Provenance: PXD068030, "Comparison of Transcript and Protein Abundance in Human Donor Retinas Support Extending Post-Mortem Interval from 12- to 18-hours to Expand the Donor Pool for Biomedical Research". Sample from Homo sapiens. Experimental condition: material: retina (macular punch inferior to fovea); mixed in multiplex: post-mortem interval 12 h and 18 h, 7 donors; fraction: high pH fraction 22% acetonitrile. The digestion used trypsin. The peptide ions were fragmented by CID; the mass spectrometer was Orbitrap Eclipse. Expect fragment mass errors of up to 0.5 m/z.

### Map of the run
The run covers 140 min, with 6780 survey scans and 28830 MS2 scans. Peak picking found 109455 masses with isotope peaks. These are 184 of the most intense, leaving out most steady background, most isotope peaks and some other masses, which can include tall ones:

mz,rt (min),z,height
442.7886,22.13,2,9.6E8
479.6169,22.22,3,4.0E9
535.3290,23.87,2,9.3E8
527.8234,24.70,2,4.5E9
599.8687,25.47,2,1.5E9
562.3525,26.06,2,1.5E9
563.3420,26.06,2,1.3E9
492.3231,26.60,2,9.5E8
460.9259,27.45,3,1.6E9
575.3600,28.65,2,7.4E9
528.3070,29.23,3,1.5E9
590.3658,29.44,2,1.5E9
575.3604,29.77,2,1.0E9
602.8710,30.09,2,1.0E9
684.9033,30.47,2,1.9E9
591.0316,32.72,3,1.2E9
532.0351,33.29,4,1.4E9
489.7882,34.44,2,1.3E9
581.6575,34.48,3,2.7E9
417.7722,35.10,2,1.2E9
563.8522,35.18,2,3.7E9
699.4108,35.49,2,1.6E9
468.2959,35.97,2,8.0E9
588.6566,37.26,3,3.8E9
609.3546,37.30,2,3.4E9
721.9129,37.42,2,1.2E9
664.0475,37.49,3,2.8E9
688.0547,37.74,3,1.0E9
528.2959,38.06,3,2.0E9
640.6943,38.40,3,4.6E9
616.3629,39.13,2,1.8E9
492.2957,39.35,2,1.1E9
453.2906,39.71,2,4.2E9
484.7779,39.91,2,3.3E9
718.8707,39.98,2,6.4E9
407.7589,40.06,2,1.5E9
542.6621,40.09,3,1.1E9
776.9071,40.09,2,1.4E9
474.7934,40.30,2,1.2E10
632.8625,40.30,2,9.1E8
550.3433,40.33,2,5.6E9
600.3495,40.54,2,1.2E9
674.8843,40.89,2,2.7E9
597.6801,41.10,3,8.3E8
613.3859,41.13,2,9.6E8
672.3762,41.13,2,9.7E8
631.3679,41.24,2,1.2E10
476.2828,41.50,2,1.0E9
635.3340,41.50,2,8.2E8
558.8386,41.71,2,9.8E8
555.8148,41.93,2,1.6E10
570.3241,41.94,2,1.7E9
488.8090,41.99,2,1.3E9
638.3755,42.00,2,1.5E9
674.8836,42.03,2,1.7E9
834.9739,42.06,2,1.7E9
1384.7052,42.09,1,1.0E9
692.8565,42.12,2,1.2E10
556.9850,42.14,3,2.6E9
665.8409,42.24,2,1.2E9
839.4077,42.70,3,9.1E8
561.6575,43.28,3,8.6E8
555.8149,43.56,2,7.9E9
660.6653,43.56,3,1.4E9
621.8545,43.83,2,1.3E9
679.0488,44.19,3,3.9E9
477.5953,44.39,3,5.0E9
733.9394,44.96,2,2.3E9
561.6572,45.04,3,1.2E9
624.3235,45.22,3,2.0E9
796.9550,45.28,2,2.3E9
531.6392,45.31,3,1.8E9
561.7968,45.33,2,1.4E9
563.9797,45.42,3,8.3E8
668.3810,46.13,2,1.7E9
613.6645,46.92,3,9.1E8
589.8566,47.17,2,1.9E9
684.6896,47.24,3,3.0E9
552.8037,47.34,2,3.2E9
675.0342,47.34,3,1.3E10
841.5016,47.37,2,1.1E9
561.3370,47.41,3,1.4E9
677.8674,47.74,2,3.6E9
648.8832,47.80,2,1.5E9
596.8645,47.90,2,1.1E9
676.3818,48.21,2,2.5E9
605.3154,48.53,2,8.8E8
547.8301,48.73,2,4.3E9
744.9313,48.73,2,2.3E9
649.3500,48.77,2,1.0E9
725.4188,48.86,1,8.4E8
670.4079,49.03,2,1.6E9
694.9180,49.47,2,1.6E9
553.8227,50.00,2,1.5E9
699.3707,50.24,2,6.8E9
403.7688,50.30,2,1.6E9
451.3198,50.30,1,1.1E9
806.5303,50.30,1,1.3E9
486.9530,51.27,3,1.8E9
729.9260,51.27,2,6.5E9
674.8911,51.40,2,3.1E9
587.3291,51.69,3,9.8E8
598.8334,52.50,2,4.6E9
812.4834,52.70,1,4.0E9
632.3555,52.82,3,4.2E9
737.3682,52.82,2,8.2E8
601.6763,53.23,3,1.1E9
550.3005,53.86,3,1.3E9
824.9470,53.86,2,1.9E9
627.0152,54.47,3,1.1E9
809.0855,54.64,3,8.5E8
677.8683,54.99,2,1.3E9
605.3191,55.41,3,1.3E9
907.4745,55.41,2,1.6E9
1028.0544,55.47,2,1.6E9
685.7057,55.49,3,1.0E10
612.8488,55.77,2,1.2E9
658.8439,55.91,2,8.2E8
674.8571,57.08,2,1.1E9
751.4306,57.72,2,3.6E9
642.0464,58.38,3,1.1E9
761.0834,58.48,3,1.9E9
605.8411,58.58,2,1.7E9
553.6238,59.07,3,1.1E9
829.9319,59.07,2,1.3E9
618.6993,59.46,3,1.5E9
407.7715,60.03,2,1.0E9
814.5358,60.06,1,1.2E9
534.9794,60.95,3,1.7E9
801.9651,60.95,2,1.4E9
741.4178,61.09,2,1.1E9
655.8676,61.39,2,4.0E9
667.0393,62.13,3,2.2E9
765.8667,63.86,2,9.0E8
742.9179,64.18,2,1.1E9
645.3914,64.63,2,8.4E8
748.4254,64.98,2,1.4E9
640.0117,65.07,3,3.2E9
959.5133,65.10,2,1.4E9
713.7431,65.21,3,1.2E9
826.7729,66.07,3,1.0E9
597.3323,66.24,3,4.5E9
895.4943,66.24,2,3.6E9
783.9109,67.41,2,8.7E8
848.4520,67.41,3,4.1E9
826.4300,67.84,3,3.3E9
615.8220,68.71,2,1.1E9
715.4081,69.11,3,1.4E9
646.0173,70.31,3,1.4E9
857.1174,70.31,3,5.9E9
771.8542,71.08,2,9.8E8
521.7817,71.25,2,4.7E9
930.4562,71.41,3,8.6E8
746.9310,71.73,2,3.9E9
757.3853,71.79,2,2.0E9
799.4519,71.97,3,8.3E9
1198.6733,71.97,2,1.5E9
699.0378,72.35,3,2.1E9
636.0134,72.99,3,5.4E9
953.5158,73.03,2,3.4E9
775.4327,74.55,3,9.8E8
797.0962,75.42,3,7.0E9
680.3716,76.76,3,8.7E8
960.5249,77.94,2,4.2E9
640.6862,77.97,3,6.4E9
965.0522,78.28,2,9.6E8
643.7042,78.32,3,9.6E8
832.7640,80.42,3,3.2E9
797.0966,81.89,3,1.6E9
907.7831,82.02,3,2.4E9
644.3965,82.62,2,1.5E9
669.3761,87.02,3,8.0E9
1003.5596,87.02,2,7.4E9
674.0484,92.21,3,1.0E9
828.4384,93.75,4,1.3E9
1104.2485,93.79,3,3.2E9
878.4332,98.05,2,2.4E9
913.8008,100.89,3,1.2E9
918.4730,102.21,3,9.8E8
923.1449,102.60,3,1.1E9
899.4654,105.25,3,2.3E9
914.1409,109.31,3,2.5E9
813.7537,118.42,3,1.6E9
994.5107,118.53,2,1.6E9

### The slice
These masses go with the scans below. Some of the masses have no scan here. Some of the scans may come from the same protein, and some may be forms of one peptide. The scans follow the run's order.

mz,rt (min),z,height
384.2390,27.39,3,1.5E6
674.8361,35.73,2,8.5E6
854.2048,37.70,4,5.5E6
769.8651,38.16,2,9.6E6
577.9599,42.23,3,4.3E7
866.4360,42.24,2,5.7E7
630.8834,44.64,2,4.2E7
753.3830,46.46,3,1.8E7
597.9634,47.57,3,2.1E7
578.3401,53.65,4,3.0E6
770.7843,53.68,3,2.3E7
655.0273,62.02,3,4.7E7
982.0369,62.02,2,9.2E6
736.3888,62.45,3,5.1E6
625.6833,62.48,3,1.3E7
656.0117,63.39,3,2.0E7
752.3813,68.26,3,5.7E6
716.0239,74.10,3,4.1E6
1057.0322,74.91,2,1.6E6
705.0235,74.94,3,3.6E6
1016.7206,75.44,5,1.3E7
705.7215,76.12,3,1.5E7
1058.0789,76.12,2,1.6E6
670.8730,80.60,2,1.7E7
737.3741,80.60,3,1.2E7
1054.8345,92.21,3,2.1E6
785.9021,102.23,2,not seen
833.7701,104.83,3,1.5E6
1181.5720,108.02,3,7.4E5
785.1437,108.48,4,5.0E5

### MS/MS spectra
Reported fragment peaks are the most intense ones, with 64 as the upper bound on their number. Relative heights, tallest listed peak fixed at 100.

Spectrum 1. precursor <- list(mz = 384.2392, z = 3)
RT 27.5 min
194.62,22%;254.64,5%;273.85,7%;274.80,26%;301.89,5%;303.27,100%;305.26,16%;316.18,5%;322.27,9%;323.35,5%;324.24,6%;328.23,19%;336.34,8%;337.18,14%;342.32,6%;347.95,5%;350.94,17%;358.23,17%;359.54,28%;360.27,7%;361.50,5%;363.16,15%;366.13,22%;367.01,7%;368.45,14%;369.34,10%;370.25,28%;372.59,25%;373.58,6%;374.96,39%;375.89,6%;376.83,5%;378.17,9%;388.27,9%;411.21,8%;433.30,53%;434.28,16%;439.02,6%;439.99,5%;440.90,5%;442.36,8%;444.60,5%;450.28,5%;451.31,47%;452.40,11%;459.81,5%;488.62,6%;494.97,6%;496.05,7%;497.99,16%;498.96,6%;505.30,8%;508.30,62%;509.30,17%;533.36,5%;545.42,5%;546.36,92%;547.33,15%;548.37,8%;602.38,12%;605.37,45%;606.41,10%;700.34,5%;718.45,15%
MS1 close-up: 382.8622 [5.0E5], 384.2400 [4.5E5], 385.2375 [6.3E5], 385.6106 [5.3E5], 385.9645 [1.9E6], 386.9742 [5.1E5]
Possible sequences:
#1 [TMTpro]-QLPPHVR, 99%
Explained peaks:
254.64: y(4)^2
303.27: y(5)^2
411.21: y(3)
433.30: b(1)
434.28: b(1) M+1
508.30: y(4)
509.30: y(4) M+1
546.36: b(2)
547.33: b(2) M+1
605.37: y(5)
606.41: y(5) M+1
718.45: y(6)

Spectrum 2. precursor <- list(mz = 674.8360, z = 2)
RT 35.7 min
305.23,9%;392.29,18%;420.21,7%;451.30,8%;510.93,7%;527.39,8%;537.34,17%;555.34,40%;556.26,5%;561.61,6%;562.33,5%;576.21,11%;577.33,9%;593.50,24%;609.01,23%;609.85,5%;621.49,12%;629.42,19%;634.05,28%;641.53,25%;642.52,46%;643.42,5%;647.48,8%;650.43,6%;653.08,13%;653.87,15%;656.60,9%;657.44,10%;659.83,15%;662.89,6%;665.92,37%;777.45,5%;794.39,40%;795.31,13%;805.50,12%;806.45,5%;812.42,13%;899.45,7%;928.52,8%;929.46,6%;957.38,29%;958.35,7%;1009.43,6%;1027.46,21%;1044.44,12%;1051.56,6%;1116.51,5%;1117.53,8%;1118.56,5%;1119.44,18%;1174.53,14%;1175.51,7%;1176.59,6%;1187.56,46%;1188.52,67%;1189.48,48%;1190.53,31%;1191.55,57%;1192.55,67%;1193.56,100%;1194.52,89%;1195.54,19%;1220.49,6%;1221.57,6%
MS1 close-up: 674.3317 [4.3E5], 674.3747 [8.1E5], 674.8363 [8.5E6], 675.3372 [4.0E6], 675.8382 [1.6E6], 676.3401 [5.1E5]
Possible sequences:
#1 [TMTpro]-SYPC[Carbamidomethyl]SQFR, 99%
Explained peaks:
305.23: y(2)-17
392.29: b(1)
527.39: a(2)
537.34: y(4) or b(2)-18
555.34: b(2)
556.26: b(2) M+1
665.92: parent-18^2
777.45: y(6)-17
794.39: y(6)
795.31: y(6) M+1
812.42: b(4)
899.45: b(5)
957.38: y(7)
958.35: y(7) M+1
1009.43: b(6)-18
1027.46: b(6)
1174.53: b(7)
1175.51: b(7) M+1

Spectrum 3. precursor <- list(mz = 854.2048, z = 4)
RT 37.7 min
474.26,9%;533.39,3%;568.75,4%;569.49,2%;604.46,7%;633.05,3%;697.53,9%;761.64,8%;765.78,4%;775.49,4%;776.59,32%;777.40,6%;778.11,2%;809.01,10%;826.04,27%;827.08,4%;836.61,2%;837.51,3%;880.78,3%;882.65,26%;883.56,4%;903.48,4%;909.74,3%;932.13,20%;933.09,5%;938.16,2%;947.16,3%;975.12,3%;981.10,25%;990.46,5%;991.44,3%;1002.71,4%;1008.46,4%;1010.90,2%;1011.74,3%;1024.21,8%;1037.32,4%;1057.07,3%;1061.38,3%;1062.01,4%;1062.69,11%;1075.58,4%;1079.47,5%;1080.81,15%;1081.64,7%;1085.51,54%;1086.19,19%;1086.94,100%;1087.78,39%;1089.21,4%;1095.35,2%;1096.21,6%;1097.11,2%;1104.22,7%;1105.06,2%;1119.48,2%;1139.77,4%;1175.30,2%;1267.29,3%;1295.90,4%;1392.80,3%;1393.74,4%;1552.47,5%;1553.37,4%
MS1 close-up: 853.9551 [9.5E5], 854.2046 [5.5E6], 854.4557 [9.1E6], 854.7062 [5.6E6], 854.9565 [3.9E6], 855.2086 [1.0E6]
Possible sequences:
#1 [TMTpro]-SK[TMTpro]GPSAAGEQEPDK[TMTpro]ESGASVDEVAR, 99%
Explained peaks:
474.26: y(4)
533.39: b(5)^2
604.46: b(7)^2
697.53: b(9)^2
761.64: b(10)^2
775.49: y(7)
776.59: y(12)^2
809.01: b(15)^3
826.04: b(11)^2
882.65: y(14)^2
903.48: y(9)
932.13: b(13)^2
947.16: y(15)^2
981.10: b(21)^3
990.46: y(10)
991.44: y(10) M+1
1024.21: b(22)^3
1075.58: y(17)^2
1080.81: b(24)^3
1104.22: y(18)^2
1119.48: y(11)
1175.30: y(20)^2
1267.29: y(22)^2
1295.90: y(23)^2
1393.74: b(9)

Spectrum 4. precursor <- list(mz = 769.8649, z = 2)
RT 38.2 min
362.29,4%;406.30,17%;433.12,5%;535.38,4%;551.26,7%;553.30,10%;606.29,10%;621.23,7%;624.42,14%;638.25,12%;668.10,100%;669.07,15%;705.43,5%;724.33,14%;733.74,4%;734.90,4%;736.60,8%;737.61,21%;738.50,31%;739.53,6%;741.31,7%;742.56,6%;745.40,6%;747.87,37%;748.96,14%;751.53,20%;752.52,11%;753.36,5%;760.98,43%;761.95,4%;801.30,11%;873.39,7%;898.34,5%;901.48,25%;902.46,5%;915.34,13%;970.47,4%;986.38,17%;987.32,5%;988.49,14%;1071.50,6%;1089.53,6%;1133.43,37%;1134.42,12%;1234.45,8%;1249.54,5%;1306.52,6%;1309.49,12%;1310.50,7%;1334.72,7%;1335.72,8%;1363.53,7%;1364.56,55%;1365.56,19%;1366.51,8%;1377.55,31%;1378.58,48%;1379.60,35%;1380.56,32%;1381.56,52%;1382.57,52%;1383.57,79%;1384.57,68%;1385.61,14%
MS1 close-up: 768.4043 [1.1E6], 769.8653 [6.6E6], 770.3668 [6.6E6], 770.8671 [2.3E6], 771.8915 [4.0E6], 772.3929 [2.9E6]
Possible sequences:
#1 [TMTpro]-TFANYSTC[Carbamidomethyl]DR, 99%
Explained peaks:
406.30: b(1)
433.12: y(3)-17
535.38: b(2)-18
551.26: y(4)
553.30: b(2)
606.29: b(3)-18
621.23: y(5)-17
624.42: b(3)
638.25: y(5)
738.50: b(4)
739.53: b(4) M+1
760.98: parent-18^2
801.30: y(6)
873.39: a(5)
898.34: y(7)-17
901.48: b(5)
902.46: b(5) M+1
915.34: y(7)
970.47: b(6)-18
986.38: y(8)
987.32: y(8) M+1
988.49: b(6)
1071.50: b(7)-18
1089.53: b(7)
1133.43: y(9)
1134.42: y(9) M+1
1249.54: b(8)
1364.56: b(9)
1365.56: b(9) M+1

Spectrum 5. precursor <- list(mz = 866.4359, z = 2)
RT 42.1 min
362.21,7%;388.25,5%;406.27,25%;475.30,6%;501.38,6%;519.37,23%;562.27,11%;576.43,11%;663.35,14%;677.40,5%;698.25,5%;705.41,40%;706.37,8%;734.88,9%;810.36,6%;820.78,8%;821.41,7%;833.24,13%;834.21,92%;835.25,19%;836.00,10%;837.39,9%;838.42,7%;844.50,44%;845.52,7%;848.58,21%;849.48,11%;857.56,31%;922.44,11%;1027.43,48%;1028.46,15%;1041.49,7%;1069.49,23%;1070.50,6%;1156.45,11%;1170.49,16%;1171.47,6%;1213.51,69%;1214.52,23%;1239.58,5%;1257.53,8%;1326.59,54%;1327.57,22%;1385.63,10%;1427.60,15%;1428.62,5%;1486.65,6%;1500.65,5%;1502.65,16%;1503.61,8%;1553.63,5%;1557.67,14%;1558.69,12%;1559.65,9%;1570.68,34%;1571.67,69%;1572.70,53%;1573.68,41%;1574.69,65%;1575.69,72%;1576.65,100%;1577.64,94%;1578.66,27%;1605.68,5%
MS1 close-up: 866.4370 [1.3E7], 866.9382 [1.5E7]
Possible sequences:
#1 [TMTpro]-TLGEC[Carbamidomethyl]GFTSQTAR, 90%
Explained peaks:
406.27: b(1)
475.30: y(4)
501.38: b(2)-18
519.37: b(2)
562.27: y(5)
576.43: b(3)
663.35: y(6)
677.40: a(4)
705.41: b(4)
706.37: b(4) M+1
810.36: y(7)
837.39: a(5)
857.56: parent-18^2
922.44: b(6)
1027.43: y(9)
1028.46: y(9) M+1
1041.49: a(7)
1069.49: b(7)
1070.50: b(7) M+1
1156.45: y(10)
1170.49: b(8)
1171.47: b(8) M+1
1213.51: y(11)
1214.52: y(11) M+1
1239.58: b(9)-18
1257.53: b(9)
1326.59: y(12)
1327.57: y(12) M+1
1385.63: b(10)
1486.65: b(11)
1557.67: b(12)
1558.69: b(12) M+1

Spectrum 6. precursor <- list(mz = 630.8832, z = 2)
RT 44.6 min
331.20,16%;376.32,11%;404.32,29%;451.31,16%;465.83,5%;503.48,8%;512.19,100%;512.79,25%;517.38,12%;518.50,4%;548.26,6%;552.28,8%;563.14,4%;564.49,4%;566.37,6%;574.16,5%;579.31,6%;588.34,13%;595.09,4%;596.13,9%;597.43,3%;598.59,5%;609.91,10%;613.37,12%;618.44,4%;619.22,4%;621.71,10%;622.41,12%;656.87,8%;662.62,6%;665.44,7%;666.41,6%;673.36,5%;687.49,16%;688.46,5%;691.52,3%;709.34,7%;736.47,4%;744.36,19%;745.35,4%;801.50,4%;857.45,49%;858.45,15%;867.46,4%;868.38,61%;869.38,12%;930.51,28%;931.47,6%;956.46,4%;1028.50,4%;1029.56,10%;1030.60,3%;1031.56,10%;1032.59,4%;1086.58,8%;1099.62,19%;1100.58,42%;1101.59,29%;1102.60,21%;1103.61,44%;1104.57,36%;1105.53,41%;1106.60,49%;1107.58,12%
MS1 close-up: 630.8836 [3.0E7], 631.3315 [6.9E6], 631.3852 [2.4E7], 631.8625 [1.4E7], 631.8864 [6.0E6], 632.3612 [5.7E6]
Possible sequences:
#1 [TMTpro]-VIAVNEVGR, 99%
Explained peaks:
331.20: y(3)
376.32: a(1)
404.32: b(1)
517.38: b(2)
518.50: b(2) M+1
588.34: b(3)
621.71: parent-18^2
673.36: y(6)
687.49: b(4)
688.46: b(4) M+1
744.36: y(7)
745.35: y(7) M+1
801.50: b(5)
857.45: y(8)
858.45: y(8) M+1
930.51: b(6)
931.47: b(6) M+1
1029.56: b(7)
1030.60: b(7) M+1
1086.58: b(8)

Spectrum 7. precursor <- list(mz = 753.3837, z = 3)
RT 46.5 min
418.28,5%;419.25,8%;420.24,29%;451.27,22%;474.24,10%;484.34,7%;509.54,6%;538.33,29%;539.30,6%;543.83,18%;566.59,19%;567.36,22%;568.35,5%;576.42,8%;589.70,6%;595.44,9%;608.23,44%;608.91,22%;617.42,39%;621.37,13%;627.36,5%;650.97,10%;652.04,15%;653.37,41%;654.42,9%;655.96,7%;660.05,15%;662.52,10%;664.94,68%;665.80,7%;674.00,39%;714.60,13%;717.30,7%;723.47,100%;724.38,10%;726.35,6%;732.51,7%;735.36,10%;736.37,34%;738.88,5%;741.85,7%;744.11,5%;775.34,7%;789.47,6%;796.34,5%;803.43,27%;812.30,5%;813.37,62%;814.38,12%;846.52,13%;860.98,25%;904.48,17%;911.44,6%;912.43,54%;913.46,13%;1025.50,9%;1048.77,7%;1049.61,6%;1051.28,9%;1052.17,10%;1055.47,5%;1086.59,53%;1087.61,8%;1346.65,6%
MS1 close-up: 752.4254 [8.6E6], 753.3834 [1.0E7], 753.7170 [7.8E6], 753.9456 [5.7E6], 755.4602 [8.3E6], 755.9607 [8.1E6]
Possible sequences:
#1 [TMTpro]-FN[Deamidated]AHGDANTIVC[Carbamidomethyl]N[Deamidated]SK[TMTpro], 95%
Explained peaks:
451.27: y(1)
474.24: b(6)^2
538.33: y(2)
566.59: b(8)^2
567.36: b(2)
568.35: b(2) M+1
608.23: b(9)-18^2
617.42: b(9)^2
653.37: y(3)
654.42: y(3) M+1
664.94: b(10)-18^2
674.00: b(10)^2
723.47: b(11)^2
775.34: b(4)
796.34: y(4)-17
803.43: b(12)^2
813.37: y(4)
846.52: y(13)^2
860.98: b(13)^2
912.43: y(5)
913.46: y(5) M+1
1025.50: y(6)
1346.65: b(10)

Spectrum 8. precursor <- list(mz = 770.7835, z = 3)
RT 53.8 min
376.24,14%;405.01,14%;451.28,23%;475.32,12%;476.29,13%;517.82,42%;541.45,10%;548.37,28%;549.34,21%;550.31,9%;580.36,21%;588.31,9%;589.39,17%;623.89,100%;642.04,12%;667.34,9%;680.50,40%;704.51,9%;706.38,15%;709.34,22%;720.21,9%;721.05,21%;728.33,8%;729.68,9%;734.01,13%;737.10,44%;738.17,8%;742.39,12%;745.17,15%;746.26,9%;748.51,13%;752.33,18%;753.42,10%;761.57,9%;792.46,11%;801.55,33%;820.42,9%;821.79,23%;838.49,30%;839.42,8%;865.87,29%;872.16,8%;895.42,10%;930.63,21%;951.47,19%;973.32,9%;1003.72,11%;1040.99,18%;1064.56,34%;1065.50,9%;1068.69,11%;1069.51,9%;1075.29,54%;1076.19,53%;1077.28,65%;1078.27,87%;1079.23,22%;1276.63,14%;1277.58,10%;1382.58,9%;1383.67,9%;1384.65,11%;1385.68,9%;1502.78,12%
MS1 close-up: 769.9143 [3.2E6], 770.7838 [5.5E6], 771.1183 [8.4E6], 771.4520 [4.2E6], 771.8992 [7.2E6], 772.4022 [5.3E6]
Possible sequences:
#1 [TMTpro]-AK[TMTpro]PEPDILEEEK[TMTpro], 99%
Explained peaks:
376.24: b(1)
405.01: b(2)^2
451.28: y(1)
476.29: y(5)^2
517.82: b(4)^2
580.36: y(2)
623.89: b(6)^2
680.50: b(7)^2
709.34: y(3)
737.10: b(8)^2
752.33: y(10)^2
792.46: b(9)-18^2
801.55: b(9)^2
820.42: y(4)-18
838.49: y(4)
839.42: y(4) M+1
865.87: b(10)^2
930.63: b(11)^2
951.47: y(5)
1064.56: y(6)
1065.50: y(6) M+1
1276.63: y(8)
1277.58: y(8) M+1
1502.78: y(10)

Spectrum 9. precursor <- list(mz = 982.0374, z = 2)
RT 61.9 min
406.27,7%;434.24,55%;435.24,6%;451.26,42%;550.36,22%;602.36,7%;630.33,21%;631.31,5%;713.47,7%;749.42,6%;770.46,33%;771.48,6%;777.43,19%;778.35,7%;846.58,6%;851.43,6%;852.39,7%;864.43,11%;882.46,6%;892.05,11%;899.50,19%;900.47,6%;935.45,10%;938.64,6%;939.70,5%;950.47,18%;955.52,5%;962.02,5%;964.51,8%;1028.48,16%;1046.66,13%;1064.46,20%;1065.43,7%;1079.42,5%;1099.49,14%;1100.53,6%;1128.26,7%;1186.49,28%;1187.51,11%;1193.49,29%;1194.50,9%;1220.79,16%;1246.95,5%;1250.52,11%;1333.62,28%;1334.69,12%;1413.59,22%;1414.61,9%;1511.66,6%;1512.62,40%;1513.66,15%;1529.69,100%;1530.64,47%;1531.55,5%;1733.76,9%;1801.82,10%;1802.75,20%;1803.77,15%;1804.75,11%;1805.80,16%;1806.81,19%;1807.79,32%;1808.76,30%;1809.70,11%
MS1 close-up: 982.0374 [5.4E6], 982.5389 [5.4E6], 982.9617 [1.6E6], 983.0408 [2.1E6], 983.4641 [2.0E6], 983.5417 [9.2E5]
Possible sequences:
#1 [TMTpro]-EPVFSAEEGYVK[TMTpro], 99%
Explained peaks:
406.27: a(1)
434.24: b(1)
435.24: b(1) M+1
451.26: y(1)
550.36: y(2)
602.36: a(3)
630.33: b(3)
631.31: b(3) M+1
713.47: y(3)
749.42: a(4)
770.46: y(4)
771.48: y(4) M+1
777.43: b(4)
778.35: b(4) M+1
846.58: b(5)-18
864.43: b(5)
882.46: y(5)-17
899.50: y(5)
900.47: y(5) M+1
935.45: b(6)
1028.48: y(6)
1064.46: b(7)
1065.43: b(7) M+1
1099.49: y(7)
1100.53: y(7) M+1
1186.49: y(8)
1187.51: y(8) M+1
1193.49: b(8)
1194.50: b(8) M+1
1250.52: b(9)
1333.62: y(9)
1334.69: y(9) M+1
1413.59: b(10)
1414.61: b(10) M+1
1511.66: y(11)-18
1512.62: b(11)
1513.66: b(11) M+1
1529.69: y(11)
1530.64: y(11) M+1

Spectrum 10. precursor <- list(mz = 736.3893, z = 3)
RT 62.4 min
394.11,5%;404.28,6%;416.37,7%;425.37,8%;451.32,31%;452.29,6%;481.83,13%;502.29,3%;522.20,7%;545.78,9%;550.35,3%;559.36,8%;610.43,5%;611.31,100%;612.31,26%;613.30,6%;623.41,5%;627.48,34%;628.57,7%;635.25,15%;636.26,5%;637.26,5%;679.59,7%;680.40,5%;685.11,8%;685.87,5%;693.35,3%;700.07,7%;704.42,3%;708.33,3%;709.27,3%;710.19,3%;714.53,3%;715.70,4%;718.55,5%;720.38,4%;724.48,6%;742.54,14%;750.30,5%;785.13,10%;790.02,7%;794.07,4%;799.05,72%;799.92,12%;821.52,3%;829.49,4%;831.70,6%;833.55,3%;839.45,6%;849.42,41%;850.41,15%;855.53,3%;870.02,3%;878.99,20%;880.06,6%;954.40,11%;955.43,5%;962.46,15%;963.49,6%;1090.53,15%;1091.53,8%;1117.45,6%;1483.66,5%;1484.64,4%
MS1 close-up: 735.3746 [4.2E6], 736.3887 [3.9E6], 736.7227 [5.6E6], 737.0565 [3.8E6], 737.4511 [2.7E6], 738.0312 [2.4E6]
Possible sequences:
#1 [TMTpro]-AGDTTVLQYDDIC[Carbamidomethyl]K[TMTpro], 99%
Explained peaks:
451.32: y(1)
452.29: y(1) M+1
481.83: b(7)^2
545.78: b(8)^2
559.36: y(6)^2
611.31: y(2)
612.31: y(2) M+1
623.41: y(7)^2
627.48: b(9)^2
724.48: y(3)
742.54: b(11)^2
750.30: b(5)
799.05: b(12)^2
839.45: y(4)
849.42: b(6)
850.41: b(6) M+1
878.99: b(13)^2 or y(12)-18^2
954.40: y(5)
955.43: y(5) M+1
962.46: b(7)
963.49: b(7) M+1
1090.53: b(8)
1091.53: b(8) M+1
1117.45: y(6)
1483.66: b(11)
1484.64: b(11) M+1

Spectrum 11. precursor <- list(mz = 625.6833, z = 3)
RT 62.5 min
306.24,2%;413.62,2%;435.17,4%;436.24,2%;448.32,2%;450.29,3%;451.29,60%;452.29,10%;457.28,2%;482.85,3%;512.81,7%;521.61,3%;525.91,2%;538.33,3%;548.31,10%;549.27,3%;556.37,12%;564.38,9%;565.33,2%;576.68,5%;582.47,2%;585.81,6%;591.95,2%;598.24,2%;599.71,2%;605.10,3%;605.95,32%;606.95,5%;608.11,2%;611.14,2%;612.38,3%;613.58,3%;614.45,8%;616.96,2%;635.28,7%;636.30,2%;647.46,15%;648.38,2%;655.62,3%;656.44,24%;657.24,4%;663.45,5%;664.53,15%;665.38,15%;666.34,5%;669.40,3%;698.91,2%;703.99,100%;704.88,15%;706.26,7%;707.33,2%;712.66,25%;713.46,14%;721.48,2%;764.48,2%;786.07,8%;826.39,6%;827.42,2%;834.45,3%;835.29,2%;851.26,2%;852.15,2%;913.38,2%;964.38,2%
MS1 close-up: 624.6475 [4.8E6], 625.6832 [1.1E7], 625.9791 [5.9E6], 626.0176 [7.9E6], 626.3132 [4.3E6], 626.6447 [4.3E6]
Possible sequences:
#1 [TMTpro]-EDVLFGFTNFLLR, 60%
#2 [TMTpro]-MIQSSQPM[Oxidation]SLK[TMTpro] isolated at M+1, 5%
#3 none of these, 35%
The fragments do not clearly separate these candidates.
Explained peaks (best match):
548.31: y(4)
614.45: y(10)^2
712.66: y(12)-18^2
721.48: y(12)^2

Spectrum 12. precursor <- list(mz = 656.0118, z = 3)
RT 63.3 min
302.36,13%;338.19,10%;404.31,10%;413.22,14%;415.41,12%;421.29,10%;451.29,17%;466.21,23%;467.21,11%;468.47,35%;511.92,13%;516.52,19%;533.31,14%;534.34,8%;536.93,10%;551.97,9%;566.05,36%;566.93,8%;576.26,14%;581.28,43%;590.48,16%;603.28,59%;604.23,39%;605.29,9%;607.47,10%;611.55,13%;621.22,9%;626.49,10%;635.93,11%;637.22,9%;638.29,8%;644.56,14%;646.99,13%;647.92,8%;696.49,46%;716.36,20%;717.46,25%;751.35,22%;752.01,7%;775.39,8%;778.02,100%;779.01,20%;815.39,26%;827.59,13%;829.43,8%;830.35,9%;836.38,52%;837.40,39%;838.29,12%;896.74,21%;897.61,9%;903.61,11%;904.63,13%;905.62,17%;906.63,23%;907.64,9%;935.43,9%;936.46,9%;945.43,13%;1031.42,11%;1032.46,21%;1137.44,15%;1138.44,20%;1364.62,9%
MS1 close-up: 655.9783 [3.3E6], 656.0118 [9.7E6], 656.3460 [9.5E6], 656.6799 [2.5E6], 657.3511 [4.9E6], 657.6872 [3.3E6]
Possible sequences:
#1 [TMTpro]-VESTDVSDLLHQYR, 99%
Explained peaks:
302.36: y(4)^2
338.19: y(2)
404.31: b(1)
415.41: y(6)^2
466.21: y(3)
468.47: b(6)^2
511.92: b(7)^2
516.52: y(8)^2
533.31: b(2)
566.05: y(9)^2
603.28: y(4)
716.36: y(5)
717.46: y(12)^2
751.35: b(11)^2
815.39: b(12)^2
829.43: y(6)
836.38: b(5)
896.74: b(13)^2
935.43: b(6)
1031.42: y(8)
1137.44: b(8)

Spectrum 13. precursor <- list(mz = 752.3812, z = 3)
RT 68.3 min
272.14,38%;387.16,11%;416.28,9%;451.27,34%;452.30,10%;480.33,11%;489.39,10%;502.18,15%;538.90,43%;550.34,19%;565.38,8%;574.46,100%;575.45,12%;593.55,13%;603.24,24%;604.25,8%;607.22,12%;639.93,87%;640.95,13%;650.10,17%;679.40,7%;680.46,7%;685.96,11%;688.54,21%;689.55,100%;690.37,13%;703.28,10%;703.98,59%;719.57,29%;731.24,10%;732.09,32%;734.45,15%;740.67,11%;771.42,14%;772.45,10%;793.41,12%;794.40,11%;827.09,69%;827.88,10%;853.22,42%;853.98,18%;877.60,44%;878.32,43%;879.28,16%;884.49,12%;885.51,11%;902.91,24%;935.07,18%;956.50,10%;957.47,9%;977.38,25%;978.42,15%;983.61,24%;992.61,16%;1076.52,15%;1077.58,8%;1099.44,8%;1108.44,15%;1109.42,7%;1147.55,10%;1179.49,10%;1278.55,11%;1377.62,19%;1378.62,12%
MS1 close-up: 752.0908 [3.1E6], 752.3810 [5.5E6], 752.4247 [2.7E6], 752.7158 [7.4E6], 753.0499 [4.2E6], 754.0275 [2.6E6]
Possible sequences:
#1 [TMTpro]-IGTDGTQVAMVQFTDDPR, 99%
Explained peaks:
272.14: y(2)
387.16: y(3)
489.39: y(8)^2 or b(7)^2
502.18: y(4)
538.90: b(8)^2
565.38: b(9)-18^2
574.46: b(9)^2
603.24: y(5)
604.25: y(5) M+1
639.93: y(11)^2 or b(10)^2
689.55: b(11)^2
703.98: y(12)^2
827.09: b(13)^2
877.60: b(14)^2
878.32: y(7)
879.28: y(7) M+1
935.07: b(15)^2
977.38: y(8)
978.42: y(8) M+1
983.61: b(16)-18^2
992.61: b(16)^2
1076.52: b(8)
1077.58: b(8) M+1
1108.44: y(9)
1109.42: y(9) M+1
1147.55: b(9)
1179.49: y(10)
1278.55: y(11) or b(10)
1377.62: b(11)
1378.62: b(11) M+1

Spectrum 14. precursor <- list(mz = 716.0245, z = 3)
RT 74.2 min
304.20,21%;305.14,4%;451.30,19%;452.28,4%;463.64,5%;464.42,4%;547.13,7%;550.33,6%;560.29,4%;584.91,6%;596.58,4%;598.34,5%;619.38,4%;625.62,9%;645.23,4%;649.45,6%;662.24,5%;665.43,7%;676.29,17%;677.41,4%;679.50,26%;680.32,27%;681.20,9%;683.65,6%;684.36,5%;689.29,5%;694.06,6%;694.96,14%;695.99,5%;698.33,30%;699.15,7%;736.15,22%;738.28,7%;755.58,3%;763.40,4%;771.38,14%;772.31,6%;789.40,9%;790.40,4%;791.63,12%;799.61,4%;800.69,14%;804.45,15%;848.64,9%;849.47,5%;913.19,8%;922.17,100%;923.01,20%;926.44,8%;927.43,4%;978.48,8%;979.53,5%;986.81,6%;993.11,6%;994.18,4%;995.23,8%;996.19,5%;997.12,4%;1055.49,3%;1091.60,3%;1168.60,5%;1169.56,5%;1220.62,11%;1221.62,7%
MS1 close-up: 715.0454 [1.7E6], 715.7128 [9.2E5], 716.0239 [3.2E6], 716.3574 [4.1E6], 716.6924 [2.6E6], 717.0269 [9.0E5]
Possible sequences:
#1 [TMTpro]-WMNIELEHIEQDER, 99%
Explained peaks:
304.20: y(2)
463.64: y(7)^2
584.91: y(9)^2
649.45: y(10)^2
676.29: y(5)
677.41: y(5) M+1
679.50: b(8)^2
736.15: b(9)^2
771.38: y(6)-18
789.40: y(6)
790.40: y(6) M+1
791.63: b(10)-18^2
800.69: b(10)^2
922.17: b(12)^2
926.44: y(7)
927.43: y(7) M+1
978.48: b(5)
979.53: b(5) M+1
1055.49: y(8)
1091.60: b(6)
1168.60: y(9)
1220.62: b(7)
1221.62: b(7) M+1

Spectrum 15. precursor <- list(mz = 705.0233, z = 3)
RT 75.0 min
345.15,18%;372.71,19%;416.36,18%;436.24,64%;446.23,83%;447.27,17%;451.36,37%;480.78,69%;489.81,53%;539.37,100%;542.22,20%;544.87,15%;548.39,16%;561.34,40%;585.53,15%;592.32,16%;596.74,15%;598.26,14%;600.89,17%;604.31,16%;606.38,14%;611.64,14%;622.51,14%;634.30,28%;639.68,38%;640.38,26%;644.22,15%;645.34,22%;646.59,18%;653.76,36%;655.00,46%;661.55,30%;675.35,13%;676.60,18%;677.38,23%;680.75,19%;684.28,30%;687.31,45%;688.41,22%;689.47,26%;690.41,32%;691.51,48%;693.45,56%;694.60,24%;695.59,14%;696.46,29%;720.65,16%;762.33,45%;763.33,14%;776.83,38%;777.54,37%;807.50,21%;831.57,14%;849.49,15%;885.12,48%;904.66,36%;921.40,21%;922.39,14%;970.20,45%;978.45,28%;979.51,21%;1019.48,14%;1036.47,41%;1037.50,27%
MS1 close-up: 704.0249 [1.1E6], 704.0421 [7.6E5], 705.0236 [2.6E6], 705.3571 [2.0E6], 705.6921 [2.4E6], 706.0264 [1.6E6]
Possible sequences:
#1 [TMTpro]-MPTQSEVDNVFDTGLR, 99%
Explained peaks:
345.15: y(3)
436.24: b(1)
446.23: y(4)
447.27: y(4) M+1
561.34: y(5)
596.74: b(8)^2
606.38: a(3)
634.30: b(3)
653.76: b(9)^2
676.60: y(12)^2
762.33: b(4)
763.33: b(4) M+1
776.83: b(11)^2
807.50: y(7)
849.49: b(5)
885.12: b(13)^2
921.40: y(8)
922.39: y(8) M+1
970.20: b(15)^2
978.45: b(6)
979.51: b(6) M+1
1019.48: y(9)-17
1036.47: y(9)
1037.50: y(9) M+1

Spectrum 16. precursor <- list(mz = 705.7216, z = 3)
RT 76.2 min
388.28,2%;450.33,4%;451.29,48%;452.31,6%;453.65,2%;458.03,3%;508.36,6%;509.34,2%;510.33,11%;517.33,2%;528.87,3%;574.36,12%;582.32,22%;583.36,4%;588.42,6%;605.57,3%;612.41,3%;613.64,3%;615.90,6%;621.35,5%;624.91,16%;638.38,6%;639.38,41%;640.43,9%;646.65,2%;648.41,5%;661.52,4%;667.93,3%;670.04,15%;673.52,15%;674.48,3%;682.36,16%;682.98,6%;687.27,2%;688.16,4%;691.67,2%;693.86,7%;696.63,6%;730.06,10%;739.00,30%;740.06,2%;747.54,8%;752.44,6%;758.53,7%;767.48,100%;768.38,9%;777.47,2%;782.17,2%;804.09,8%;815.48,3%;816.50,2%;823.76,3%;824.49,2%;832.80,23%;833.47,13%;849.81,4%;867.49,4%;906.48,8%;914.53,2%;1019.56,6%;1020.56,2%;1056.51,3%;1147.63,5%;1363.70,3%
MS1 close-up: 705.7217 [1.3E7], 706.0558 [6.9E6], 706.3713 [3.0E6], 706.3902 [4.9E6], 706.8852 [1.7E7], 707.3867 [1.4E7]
Possible sequences:
#1 [TMTpro]-LTEEELQTDLGMK[TMTpro], 99%
Explained peaks:
451.29: y(1)
452.31: y(1) M+1
510.33: b(6)^2
574.36: b(7)^2
582.32: y(2)
583.36: y(2) M+1
605.57: y(8)^2
621.35: y(3)-18
624.91: b(8)^2
639.38: y(3)
640.43: y(3) M+1
648.41: b(3)
670.04: y(9)^2
673.52: b(9)-18^2
682.36: b(9)^2
730.06: b(10)-18^2
739.00: b(10)^2
752.44: y(4)
767.48: b(11)^2
777.47: b(4)
832.80: b(12)^2
867.49: y(5)
906.48: b(5)
1019.56: b(6)
1020.56: b(6) M+1
1147.63: b(7)
1363.70: b(9)

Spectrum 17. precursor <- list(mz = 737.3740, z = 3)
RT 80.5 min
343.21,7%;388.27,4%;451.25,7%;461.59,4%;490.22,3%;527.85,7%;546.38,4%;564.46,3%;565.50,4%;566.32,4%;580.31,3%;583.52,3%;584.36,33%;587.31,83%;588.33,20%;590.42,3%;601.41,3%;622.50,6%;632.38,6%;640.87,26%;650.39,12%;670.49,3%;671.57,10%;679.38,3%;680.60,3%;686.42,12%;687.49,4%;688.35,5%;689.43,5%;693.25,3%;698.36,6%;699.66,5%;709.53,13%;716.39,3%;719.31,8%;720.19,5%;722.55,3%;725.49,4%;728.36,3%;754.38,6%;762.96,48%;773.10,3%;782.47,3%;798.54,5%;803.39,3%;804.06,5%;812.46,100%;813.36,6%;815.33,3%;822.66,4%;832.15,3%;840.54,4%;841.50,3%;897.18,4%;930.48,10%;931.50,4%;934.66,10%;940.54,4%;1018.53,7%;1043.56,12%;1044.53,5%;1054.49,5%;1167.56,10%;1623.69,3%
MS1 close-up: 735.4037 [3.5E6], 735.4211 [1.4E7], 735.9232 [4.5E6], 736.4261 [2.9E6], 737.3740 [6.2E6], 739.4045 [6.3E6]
Possible sequences:
#1 [TMTpro]-GSMSDSANILDEVPFPAR, 99%
Explained peaks:
343.21: y(3)
490.22: y(4)
580.31: b(3)
584.36: b(9)^2
587.31: y(5)
588.33: y(5) M+1
640.87: b(10)^2
671.57: y(12)^2
686.42: y(6)
687.49: y(6) M+1
689.43: b(11)-18^2
698.36: b(11)^2
762.96: b(12)^2
782.47: b(5)
803.39: b(13)-18^2
812.46: b(13)^2
930.48: y(8)
931.50: y(8) M+1
934.66: b(15)^2
940.54: b(7)
1018.53: b(17)^2
1043.56: y(9)
1044.53: y(9) M+1
1054.49: b(8)
1167.56: b(9)
1623.69: b(13)

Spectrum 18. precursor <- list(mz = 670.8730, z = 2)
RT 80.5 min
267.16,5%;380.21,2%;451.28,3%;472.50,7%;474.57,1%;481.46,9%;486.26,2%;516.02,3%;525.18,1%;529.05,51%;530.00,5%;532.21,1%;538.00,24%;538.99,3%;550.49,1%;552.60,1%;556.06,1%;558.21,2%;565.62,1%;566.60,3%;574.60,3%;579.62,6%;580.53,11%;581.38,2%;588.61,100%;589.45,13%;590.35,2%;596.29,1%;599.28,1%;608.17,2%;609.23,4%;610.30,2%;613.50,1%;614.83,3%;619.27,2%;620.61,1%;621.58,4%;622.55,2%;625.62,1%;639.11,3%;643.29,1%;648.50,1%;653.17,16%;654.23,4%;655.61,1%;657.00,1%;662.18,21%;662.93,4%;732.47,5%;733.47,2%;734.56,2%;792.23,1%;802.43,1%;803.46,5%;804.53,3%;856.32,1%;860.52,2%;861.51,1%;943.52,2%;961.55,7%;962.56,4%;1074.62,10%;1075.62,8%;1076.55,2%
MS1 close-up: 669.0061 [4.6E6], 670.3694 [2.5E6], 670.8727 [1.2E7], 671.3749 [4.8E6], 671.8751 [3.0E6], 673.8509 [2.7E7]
Possible sequences:
#1 [TMTpro]-GAGELAGTLTF, 99%
Explained peaks:
267.16: y(2)
380.21: y(3)
481.46: y(4) or y(10)-18^2
609.23: y(6)
619.27: b(4)
662.18: parent-18^2
732.47: b(5)
733.47: b(5) M+1
803.46: b(6)
1074.62: b(9)
1075.62: b(9) M+1

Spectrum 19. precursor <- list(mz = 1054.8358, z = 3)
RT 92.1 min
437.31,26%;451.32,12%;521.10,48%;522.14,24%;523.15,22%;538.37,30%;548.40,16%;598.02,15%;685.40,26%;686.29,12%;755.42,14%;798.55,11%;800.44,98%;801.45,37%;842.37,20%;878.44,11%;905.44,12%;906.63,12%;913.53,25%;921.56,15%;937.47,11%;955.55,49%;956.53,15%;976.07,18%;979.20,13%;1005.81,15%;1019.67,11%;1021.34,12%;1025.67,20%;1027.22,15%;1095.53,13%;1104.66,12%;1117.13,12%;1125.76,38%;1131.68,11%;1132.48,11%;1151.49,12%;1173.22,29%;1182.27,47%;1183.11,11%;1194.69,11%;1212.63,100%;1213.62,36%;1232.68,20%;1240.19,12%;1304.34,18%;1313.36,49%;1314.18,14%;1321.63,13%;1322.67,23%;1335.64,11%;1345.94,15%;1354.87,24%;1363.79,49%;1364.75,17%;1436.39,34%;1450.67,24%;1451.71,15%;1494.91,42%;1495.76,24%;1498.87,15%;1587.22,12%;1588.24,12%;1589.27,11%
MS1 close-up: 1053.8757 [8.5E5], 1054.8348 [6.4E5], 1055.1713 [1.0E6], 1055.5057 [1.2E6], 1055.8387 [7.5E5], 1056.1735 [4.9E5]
Possible sequences:
#1 [TMTpro]-EGTYSIGTVGTQDVDC[Carbamidomethyl]DFIDFTYVR, 99%
Explained peaks:
437.31: y(3)
538.37: y(4)
685.40: y(5)
686.29: y(5) M+1
755.42: b(4)
798.55: b(13)-18^2
800.44: y(6)
801.45: y(6) M+1
842.37: b(5)
905.44: b(15)-18^2
913.53: y(7)
937.47: b(6)-18
955.55: b(6)
956.53: b(6) M+1
976.07: y(16)^2
1025.67: y(17)^2
1095.53: b(8)-18 or y(19)-18^2
1104.66: y(19)^2
1125.76: b(18)^2
1173.22: b(19)-18^2
1182.27: b(19)^2
1194.69: b(9)-18
1212.63: b(9)
1213.62: b(9) M+1
1304.34: b(21)-18^2
1313.36: b(21)^2
1335.64: y(10)
1354.87: b(22)-18^2
1363.79: b(22)^2
1436.39: b(23)-18^2
1450.67: y(11)
1451.71: y(11) M+1
1494.91: b(24)^2
1498.87: b(12)

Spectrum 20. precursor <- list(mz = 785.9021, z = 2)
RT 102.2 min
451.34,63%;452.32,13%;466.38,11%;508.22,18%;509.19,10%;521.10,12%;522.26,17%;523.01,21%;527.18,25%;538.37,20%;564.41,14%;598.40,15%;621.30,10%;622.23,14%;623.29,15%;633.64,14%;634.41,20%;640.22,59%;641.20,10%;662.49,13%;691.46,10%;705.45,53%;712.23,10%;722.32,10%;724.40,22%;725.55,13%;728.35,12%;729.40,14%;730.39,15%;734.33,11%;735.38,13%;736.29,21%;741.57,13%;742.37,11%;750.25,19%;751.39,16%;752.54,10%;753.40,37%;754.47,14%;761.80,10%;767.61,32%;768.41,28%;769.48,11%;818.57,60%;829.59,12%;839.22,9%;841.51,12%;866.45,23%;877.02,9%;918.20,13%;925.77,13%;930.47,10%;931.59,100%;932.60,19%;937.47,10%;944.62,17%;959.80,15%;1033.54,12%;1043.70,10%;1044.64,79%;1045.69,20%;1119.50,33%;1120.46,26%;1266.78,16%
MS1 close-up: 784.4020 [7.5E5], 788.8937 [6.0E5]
Possible sequences:
#1 [TMTpro]-TDLALILC[Trioxidation]AGDN, 90%
Explained peaks:
527.18: y(5)
622.23: y(6)-18
634.41: b(3)
640.22: y(6)
641.20: y(6) M+1
705.45: b(4)
735.38: y(7)-18
736.29: y(7)-17
753.40: y(7)
754.47: y(7) M+1
818.57: b(5)
866.45: y(8)
931.59: b(6)
932.60: b(6) M+1
937.47: y(9)
1033.54: y(10)-17
1044.64: b(7)
1045.69: b(7) M+1
1266.78: b(9)

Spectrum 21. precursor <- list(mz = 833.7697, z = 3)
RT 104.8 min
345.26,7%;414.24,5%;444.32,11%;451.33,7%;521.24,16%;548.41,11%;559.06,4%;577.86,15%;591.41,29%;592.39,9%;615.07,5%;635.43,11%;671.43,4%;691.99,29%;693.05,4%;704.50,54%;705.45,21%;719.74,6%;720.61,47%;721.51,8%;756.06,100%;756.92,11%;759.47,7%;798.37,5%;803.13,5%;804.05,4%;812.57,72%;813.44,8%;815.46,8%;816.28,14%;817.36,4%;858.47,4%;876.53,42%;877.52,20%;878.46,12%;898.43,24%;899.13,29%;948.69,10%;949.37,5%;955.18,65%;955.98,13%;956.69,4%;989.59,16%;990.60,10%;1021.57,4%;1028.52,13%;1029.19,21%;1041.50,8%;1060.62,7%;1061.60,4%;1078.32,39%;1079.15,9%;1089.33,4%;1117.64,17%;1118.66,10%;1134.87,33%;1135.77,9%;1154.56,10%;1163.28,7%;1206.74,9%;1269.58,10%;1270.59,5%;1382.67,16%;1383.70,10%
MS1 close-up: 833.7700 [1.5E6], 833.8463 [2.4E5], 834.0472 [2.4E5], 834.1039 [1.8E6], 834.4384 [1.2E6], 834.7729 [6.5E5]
Possible sequences:
#1 [TMTpro]-EEADEYIDIGALN[Deamidated]GIFVLGR, 95%
Explained peaks:
345.26: y(3)
444.32: y(4)
521.24: b(6)^2
577.86: b(7)^2
591.41: y(5)
592.39: y(5) M+1
635.43: b(8)^2
691.99: b(9)^2
704.50: y(6)
705.45: y(6) M+1
720.61: b(10)^2
756.06: b(11)^2
812.57: b(12)^2
858.47: y(8)-18
876.53: y(8)
877.52: y(8) M+1
898.43: b(14)^2
955.18: b(15)^2
989.59: y(9)
990.60: y(9) M+1
1028.52: b(16)^2
1041.50: b(6)
1060.62: y(10)
1061.60: y(10) M+1
1078.32: b(17)^2
1117.64: y(11)
1118.66: y(11) M+1
1134.87: b(18)^2
1154.56: b(7)
1163.28: b(19)^2
1269.58: b(8)
1270.59: b(8) M+1
1382.67: b(9)
1383.70: b(9) M+1

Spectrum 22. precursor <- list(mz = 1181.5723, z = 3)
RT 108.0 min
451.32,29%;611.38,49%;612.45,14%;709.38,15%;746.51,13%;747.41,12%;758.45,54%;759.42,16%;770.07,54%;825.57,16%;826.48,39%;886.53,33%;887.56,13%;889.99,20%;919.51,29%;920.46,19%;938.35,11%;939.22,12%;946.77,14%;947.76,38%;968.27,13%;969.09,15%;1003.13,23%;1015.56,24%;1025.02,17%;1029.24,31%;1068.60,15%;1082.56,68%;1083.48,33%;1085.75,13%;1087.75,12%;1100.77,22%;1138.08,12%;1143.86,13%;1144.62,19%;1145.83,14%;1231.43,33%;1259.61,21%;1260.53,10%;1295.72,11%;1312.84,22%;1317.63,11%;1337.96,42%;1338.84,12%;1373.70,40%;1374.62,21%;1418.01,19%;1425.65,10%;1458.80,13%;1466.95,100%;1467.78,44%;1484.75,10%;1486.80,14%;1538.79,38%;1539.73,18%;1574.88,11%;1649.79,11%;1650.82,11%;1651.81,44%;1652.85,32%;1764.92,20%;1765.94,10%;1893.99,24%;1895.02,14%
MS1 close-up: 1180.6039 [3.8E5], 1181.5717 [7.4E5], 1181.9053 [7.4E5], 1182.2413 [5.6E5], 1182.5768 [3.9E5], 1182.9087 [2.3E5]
Possible sequences:
#1 [TMTpro]-EDC[Carbamidomethyl]PLYN[Deamidated]GGNIILEYLNDEEQFC[Carbamidomethyl]K[TMTpro], 65%
#2 [TMTpro]-EDC[Carbamidomethyl]PLYNGGN[Deamidated]IILEYLNDEEQFC[Carbamidomethyl]K[TMTpro], 25%
Too few site-determining ions to place the modification firmly.
Explained peaks (best match):
451.32: y(1)
611.38: y(2)
612.45: y(2) M+1
709.38: b(3)
758.45: y(3)
759.42: y(3) M+1
770.07: b(11)^2
825.57: y(10)^2
826.48: b(12)^2
886.53: y(4)
887.56: y(4) M+1
889.99: y(11)^2
919.51: b(5)
920.46: b(5) M+1
946.77: y(12)^2
947.76: b(14)^2
1003.13: y(13)^2
1015.56: y(5)
1029.24: b(15)^2
1082.56: b(6)
1083.48: b(6) M+1
1085.75: b(16)^2
1144.62: y(6)
1231.43: y(18)^2
1259.61: y(7)
1260.53: y(7) M+1
1312.84: y(19)^2
1373.70: y(8)
1374.62: y(8) M+1
1418.01: y(21)^2
1425.65: b(10)
1466.95: b(22)^2
1486.80: y(9)
1538.79: b(11)
1539.73: b(11) M+1
1649.79: y(10)
1650.82: y(10) M+1
1651.81: b(12)
1652.85: b(12) M+1
1764.92: b(13)
1765.94: b(13) M+1
1893.99: b(14)
1895.02: b(14) M+1

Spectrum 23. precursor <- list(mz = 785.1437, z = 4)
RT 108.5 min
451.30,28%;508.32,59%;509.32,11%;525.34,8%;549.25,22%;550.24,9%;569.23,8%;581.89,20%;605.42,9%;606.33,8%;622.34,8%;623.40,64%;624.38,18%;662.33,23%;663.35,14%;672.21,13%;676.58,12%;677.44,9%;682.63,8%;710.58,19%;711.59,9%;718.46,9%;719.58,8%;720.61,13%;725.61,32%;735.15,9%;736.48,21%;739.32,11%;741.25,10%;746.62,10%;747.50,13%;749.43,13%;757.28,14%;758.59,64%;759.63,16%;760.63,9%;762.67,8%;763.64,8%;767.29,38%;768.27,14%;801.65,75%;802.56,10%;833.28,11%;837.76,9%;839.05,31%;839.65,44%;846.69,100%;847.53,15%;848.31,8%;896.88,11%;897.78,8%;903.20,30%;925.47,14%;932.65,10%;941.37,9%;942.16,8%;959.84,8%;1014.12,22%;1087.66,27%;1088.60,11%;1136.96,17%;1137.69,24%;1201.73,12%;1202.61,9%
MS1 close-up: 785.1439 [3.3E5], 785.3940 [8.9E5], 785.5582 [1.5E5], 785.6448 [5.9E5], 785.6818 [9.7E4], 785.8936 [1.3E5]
Possible sequences:
#1 [TMTpro]-LC[Carbamidomethyl]DVGEAIQEVM[Oxidation]ESYEVEIDGK[TMTpro], 60%
#2 none of these, 40%
Explained peaks:
451.30: y(1)
508.32: y(2)
509.32: y(2) M+1
623.40: y(3)
624.38: y(3) M+1
718.46: y(4)-18
736.48: y(4)
941.37: b(14)^2
1087.66: b(16)^2
1201.73: b(18)^2

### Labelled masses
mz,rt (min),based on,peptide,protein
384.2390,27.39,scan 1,[TMTpro]-QLPPHVR,EML1
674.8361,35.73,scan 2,[TMTpro]-SYPC[Carbamidomethyl]SQFR,EML1
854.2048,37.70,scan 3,[TMTpro]-SK[TMTpro]GPSAAGEQEPDK[TMTpro]ESGASVDEVAR,METAP2
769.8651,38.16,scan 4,[TMTpro]-TFANYSTC[Carbamidomethyl]DR,SARM1
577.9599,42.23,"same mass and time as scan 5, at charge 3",[TMTpro]-TLGEC[Carbamidomethyl]GFTSQTAR,-
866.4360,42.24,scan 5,[TMTpro]-TLGEC[Carbamidomethyl]GFTSQTAR,-
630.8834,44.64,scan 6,[TMTpro]-VIAVNEVGR,CHL1
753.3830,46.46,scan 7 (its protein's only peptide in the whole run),[TMTpro]-FN[Deamidated]AHGDANTIVC[Carbamidomethyl]N[Deamidated]SK[TMTpro],LGALS1 (rests on one peptide)
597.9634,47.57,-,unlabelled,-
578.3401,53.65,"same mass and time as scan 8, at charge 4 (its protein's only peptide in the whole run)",[TMTpro]-AK[TMTpro]PEPDILEEEK[TMTpro],TMEM192 (rests on one peptide)
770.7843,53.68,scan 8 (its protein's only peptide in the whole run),[TMTpro]-AK[TMTpro]PEPDILEEEK[TMTpro],TMEM192 (rests on one peptide)
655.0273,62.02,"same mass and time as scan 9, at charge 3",[TMTpro]-EPVFSAEEGYVK[TMTpro],EML1
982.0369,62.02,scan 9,[TMTpro]-EPVFSAEEGYVK[TMTpro],EML1
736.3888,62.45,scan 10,[TMTpro]-AGDTTVLQYDDIC[Carbamidomethyl]K[TMTpro],METAP2
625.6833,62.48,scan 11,[TMTpro]-EDVLFGFTNFLLR (uncertain),"FRY, if the peptide is right"
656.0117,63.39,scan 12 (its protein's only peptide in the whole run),[TMTpro]-VESTDVSDLLHQYR,PSMB8 (rests on one peptide)
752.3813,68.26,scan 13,[TMTpro]-IGTDGTQVAMVQFTDDPR,COL14A1
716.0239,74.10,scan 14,[TMTpro]-WMNIELEHIEQDER,CHL1
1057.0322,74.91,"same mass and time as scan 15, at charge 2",[TMTpro]-MPTQSEVDNVFDTGLR,ATG101
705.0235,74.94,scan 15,[TMTpro]-MPTQSEVDNVFDTGLR,ATG101
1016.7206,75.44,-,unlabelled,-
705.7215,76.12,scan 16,[TMTpro]-LTEEELQTDLGMK[TMTpro],SARM1
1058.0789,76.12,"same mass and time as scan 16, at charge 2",[TMTpro]-LTEEELQTDLGMK[TMTpro],SARM1
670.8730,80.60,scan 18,[TMTpro]-GAGELAGTLTF,ZNF385A
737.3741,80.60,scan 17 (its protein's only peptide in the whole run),[TMTpro]-GSMSDSANILDEVPFPAR,MLC1 (rests on one peptide)
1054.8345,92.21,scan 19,[TMTpro]-EGTYSIGTVGTQDVDC[Carbamidomethyl]DFIDFTYVR,ATG101
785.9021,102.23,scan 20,[TMTpro]-TDLALILC[Trioxidation]AGDN,CALB1
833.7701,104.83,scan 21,[TMTpro]-EEADEYIDIGALN[Deamidated]GIFVLGR,ACLY
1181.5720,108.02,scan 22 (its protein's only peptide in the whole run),[TMTpro]-EDC[Carbamidomethyl]PLYN[Deamidated]GGNIILEYLNDEEQFC[Carbamidomethyl]K[TMTpro] (site uncertain),ZFAND1 (rests on one peptide)
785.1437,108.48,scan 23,[TMTpro]-LC[Carbamidomethyl]DVGEAIQEVM[Oxidation]ESYEVEIDGK[TMTpro] (uncertain),"METAP2, if the peptide is right"

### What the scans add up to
- Scans 1, 2 and 9: 3 peptides of Echinoderm microtubule-associated protein-like 1 (EML1, O00423). These scans cover residues 177-188, 300-306 and 767-774 of its 815 residues.
- Scans 3 and 10: 2 peptides of Methionine aminopeptidase 2 (METAP2, P50579). These scans cover residues 45-69 and 236-249 of its 478 residues. Scan 23 may belong here too.
- Scans 4 and 16: 2 peptides of NAD(+) hydrolase SARM1 (SARM1, Q6SZW1). These scans cover residues 446-458 and 475-484 of its 724 residues.
- Scans 6 and 14: 2 peptides of Neural cell adhesion molecule L1-like protein (CHL1, O00533). These scans cover residues 166-179 and 686-694 of its 1208 residues.
- Scans 15 and 19: 2 peptides of Autophagy-related protein 101 (ATG101, Q9BSB4). These scans cover residues 42-66 and 168-183 of its 218 residues.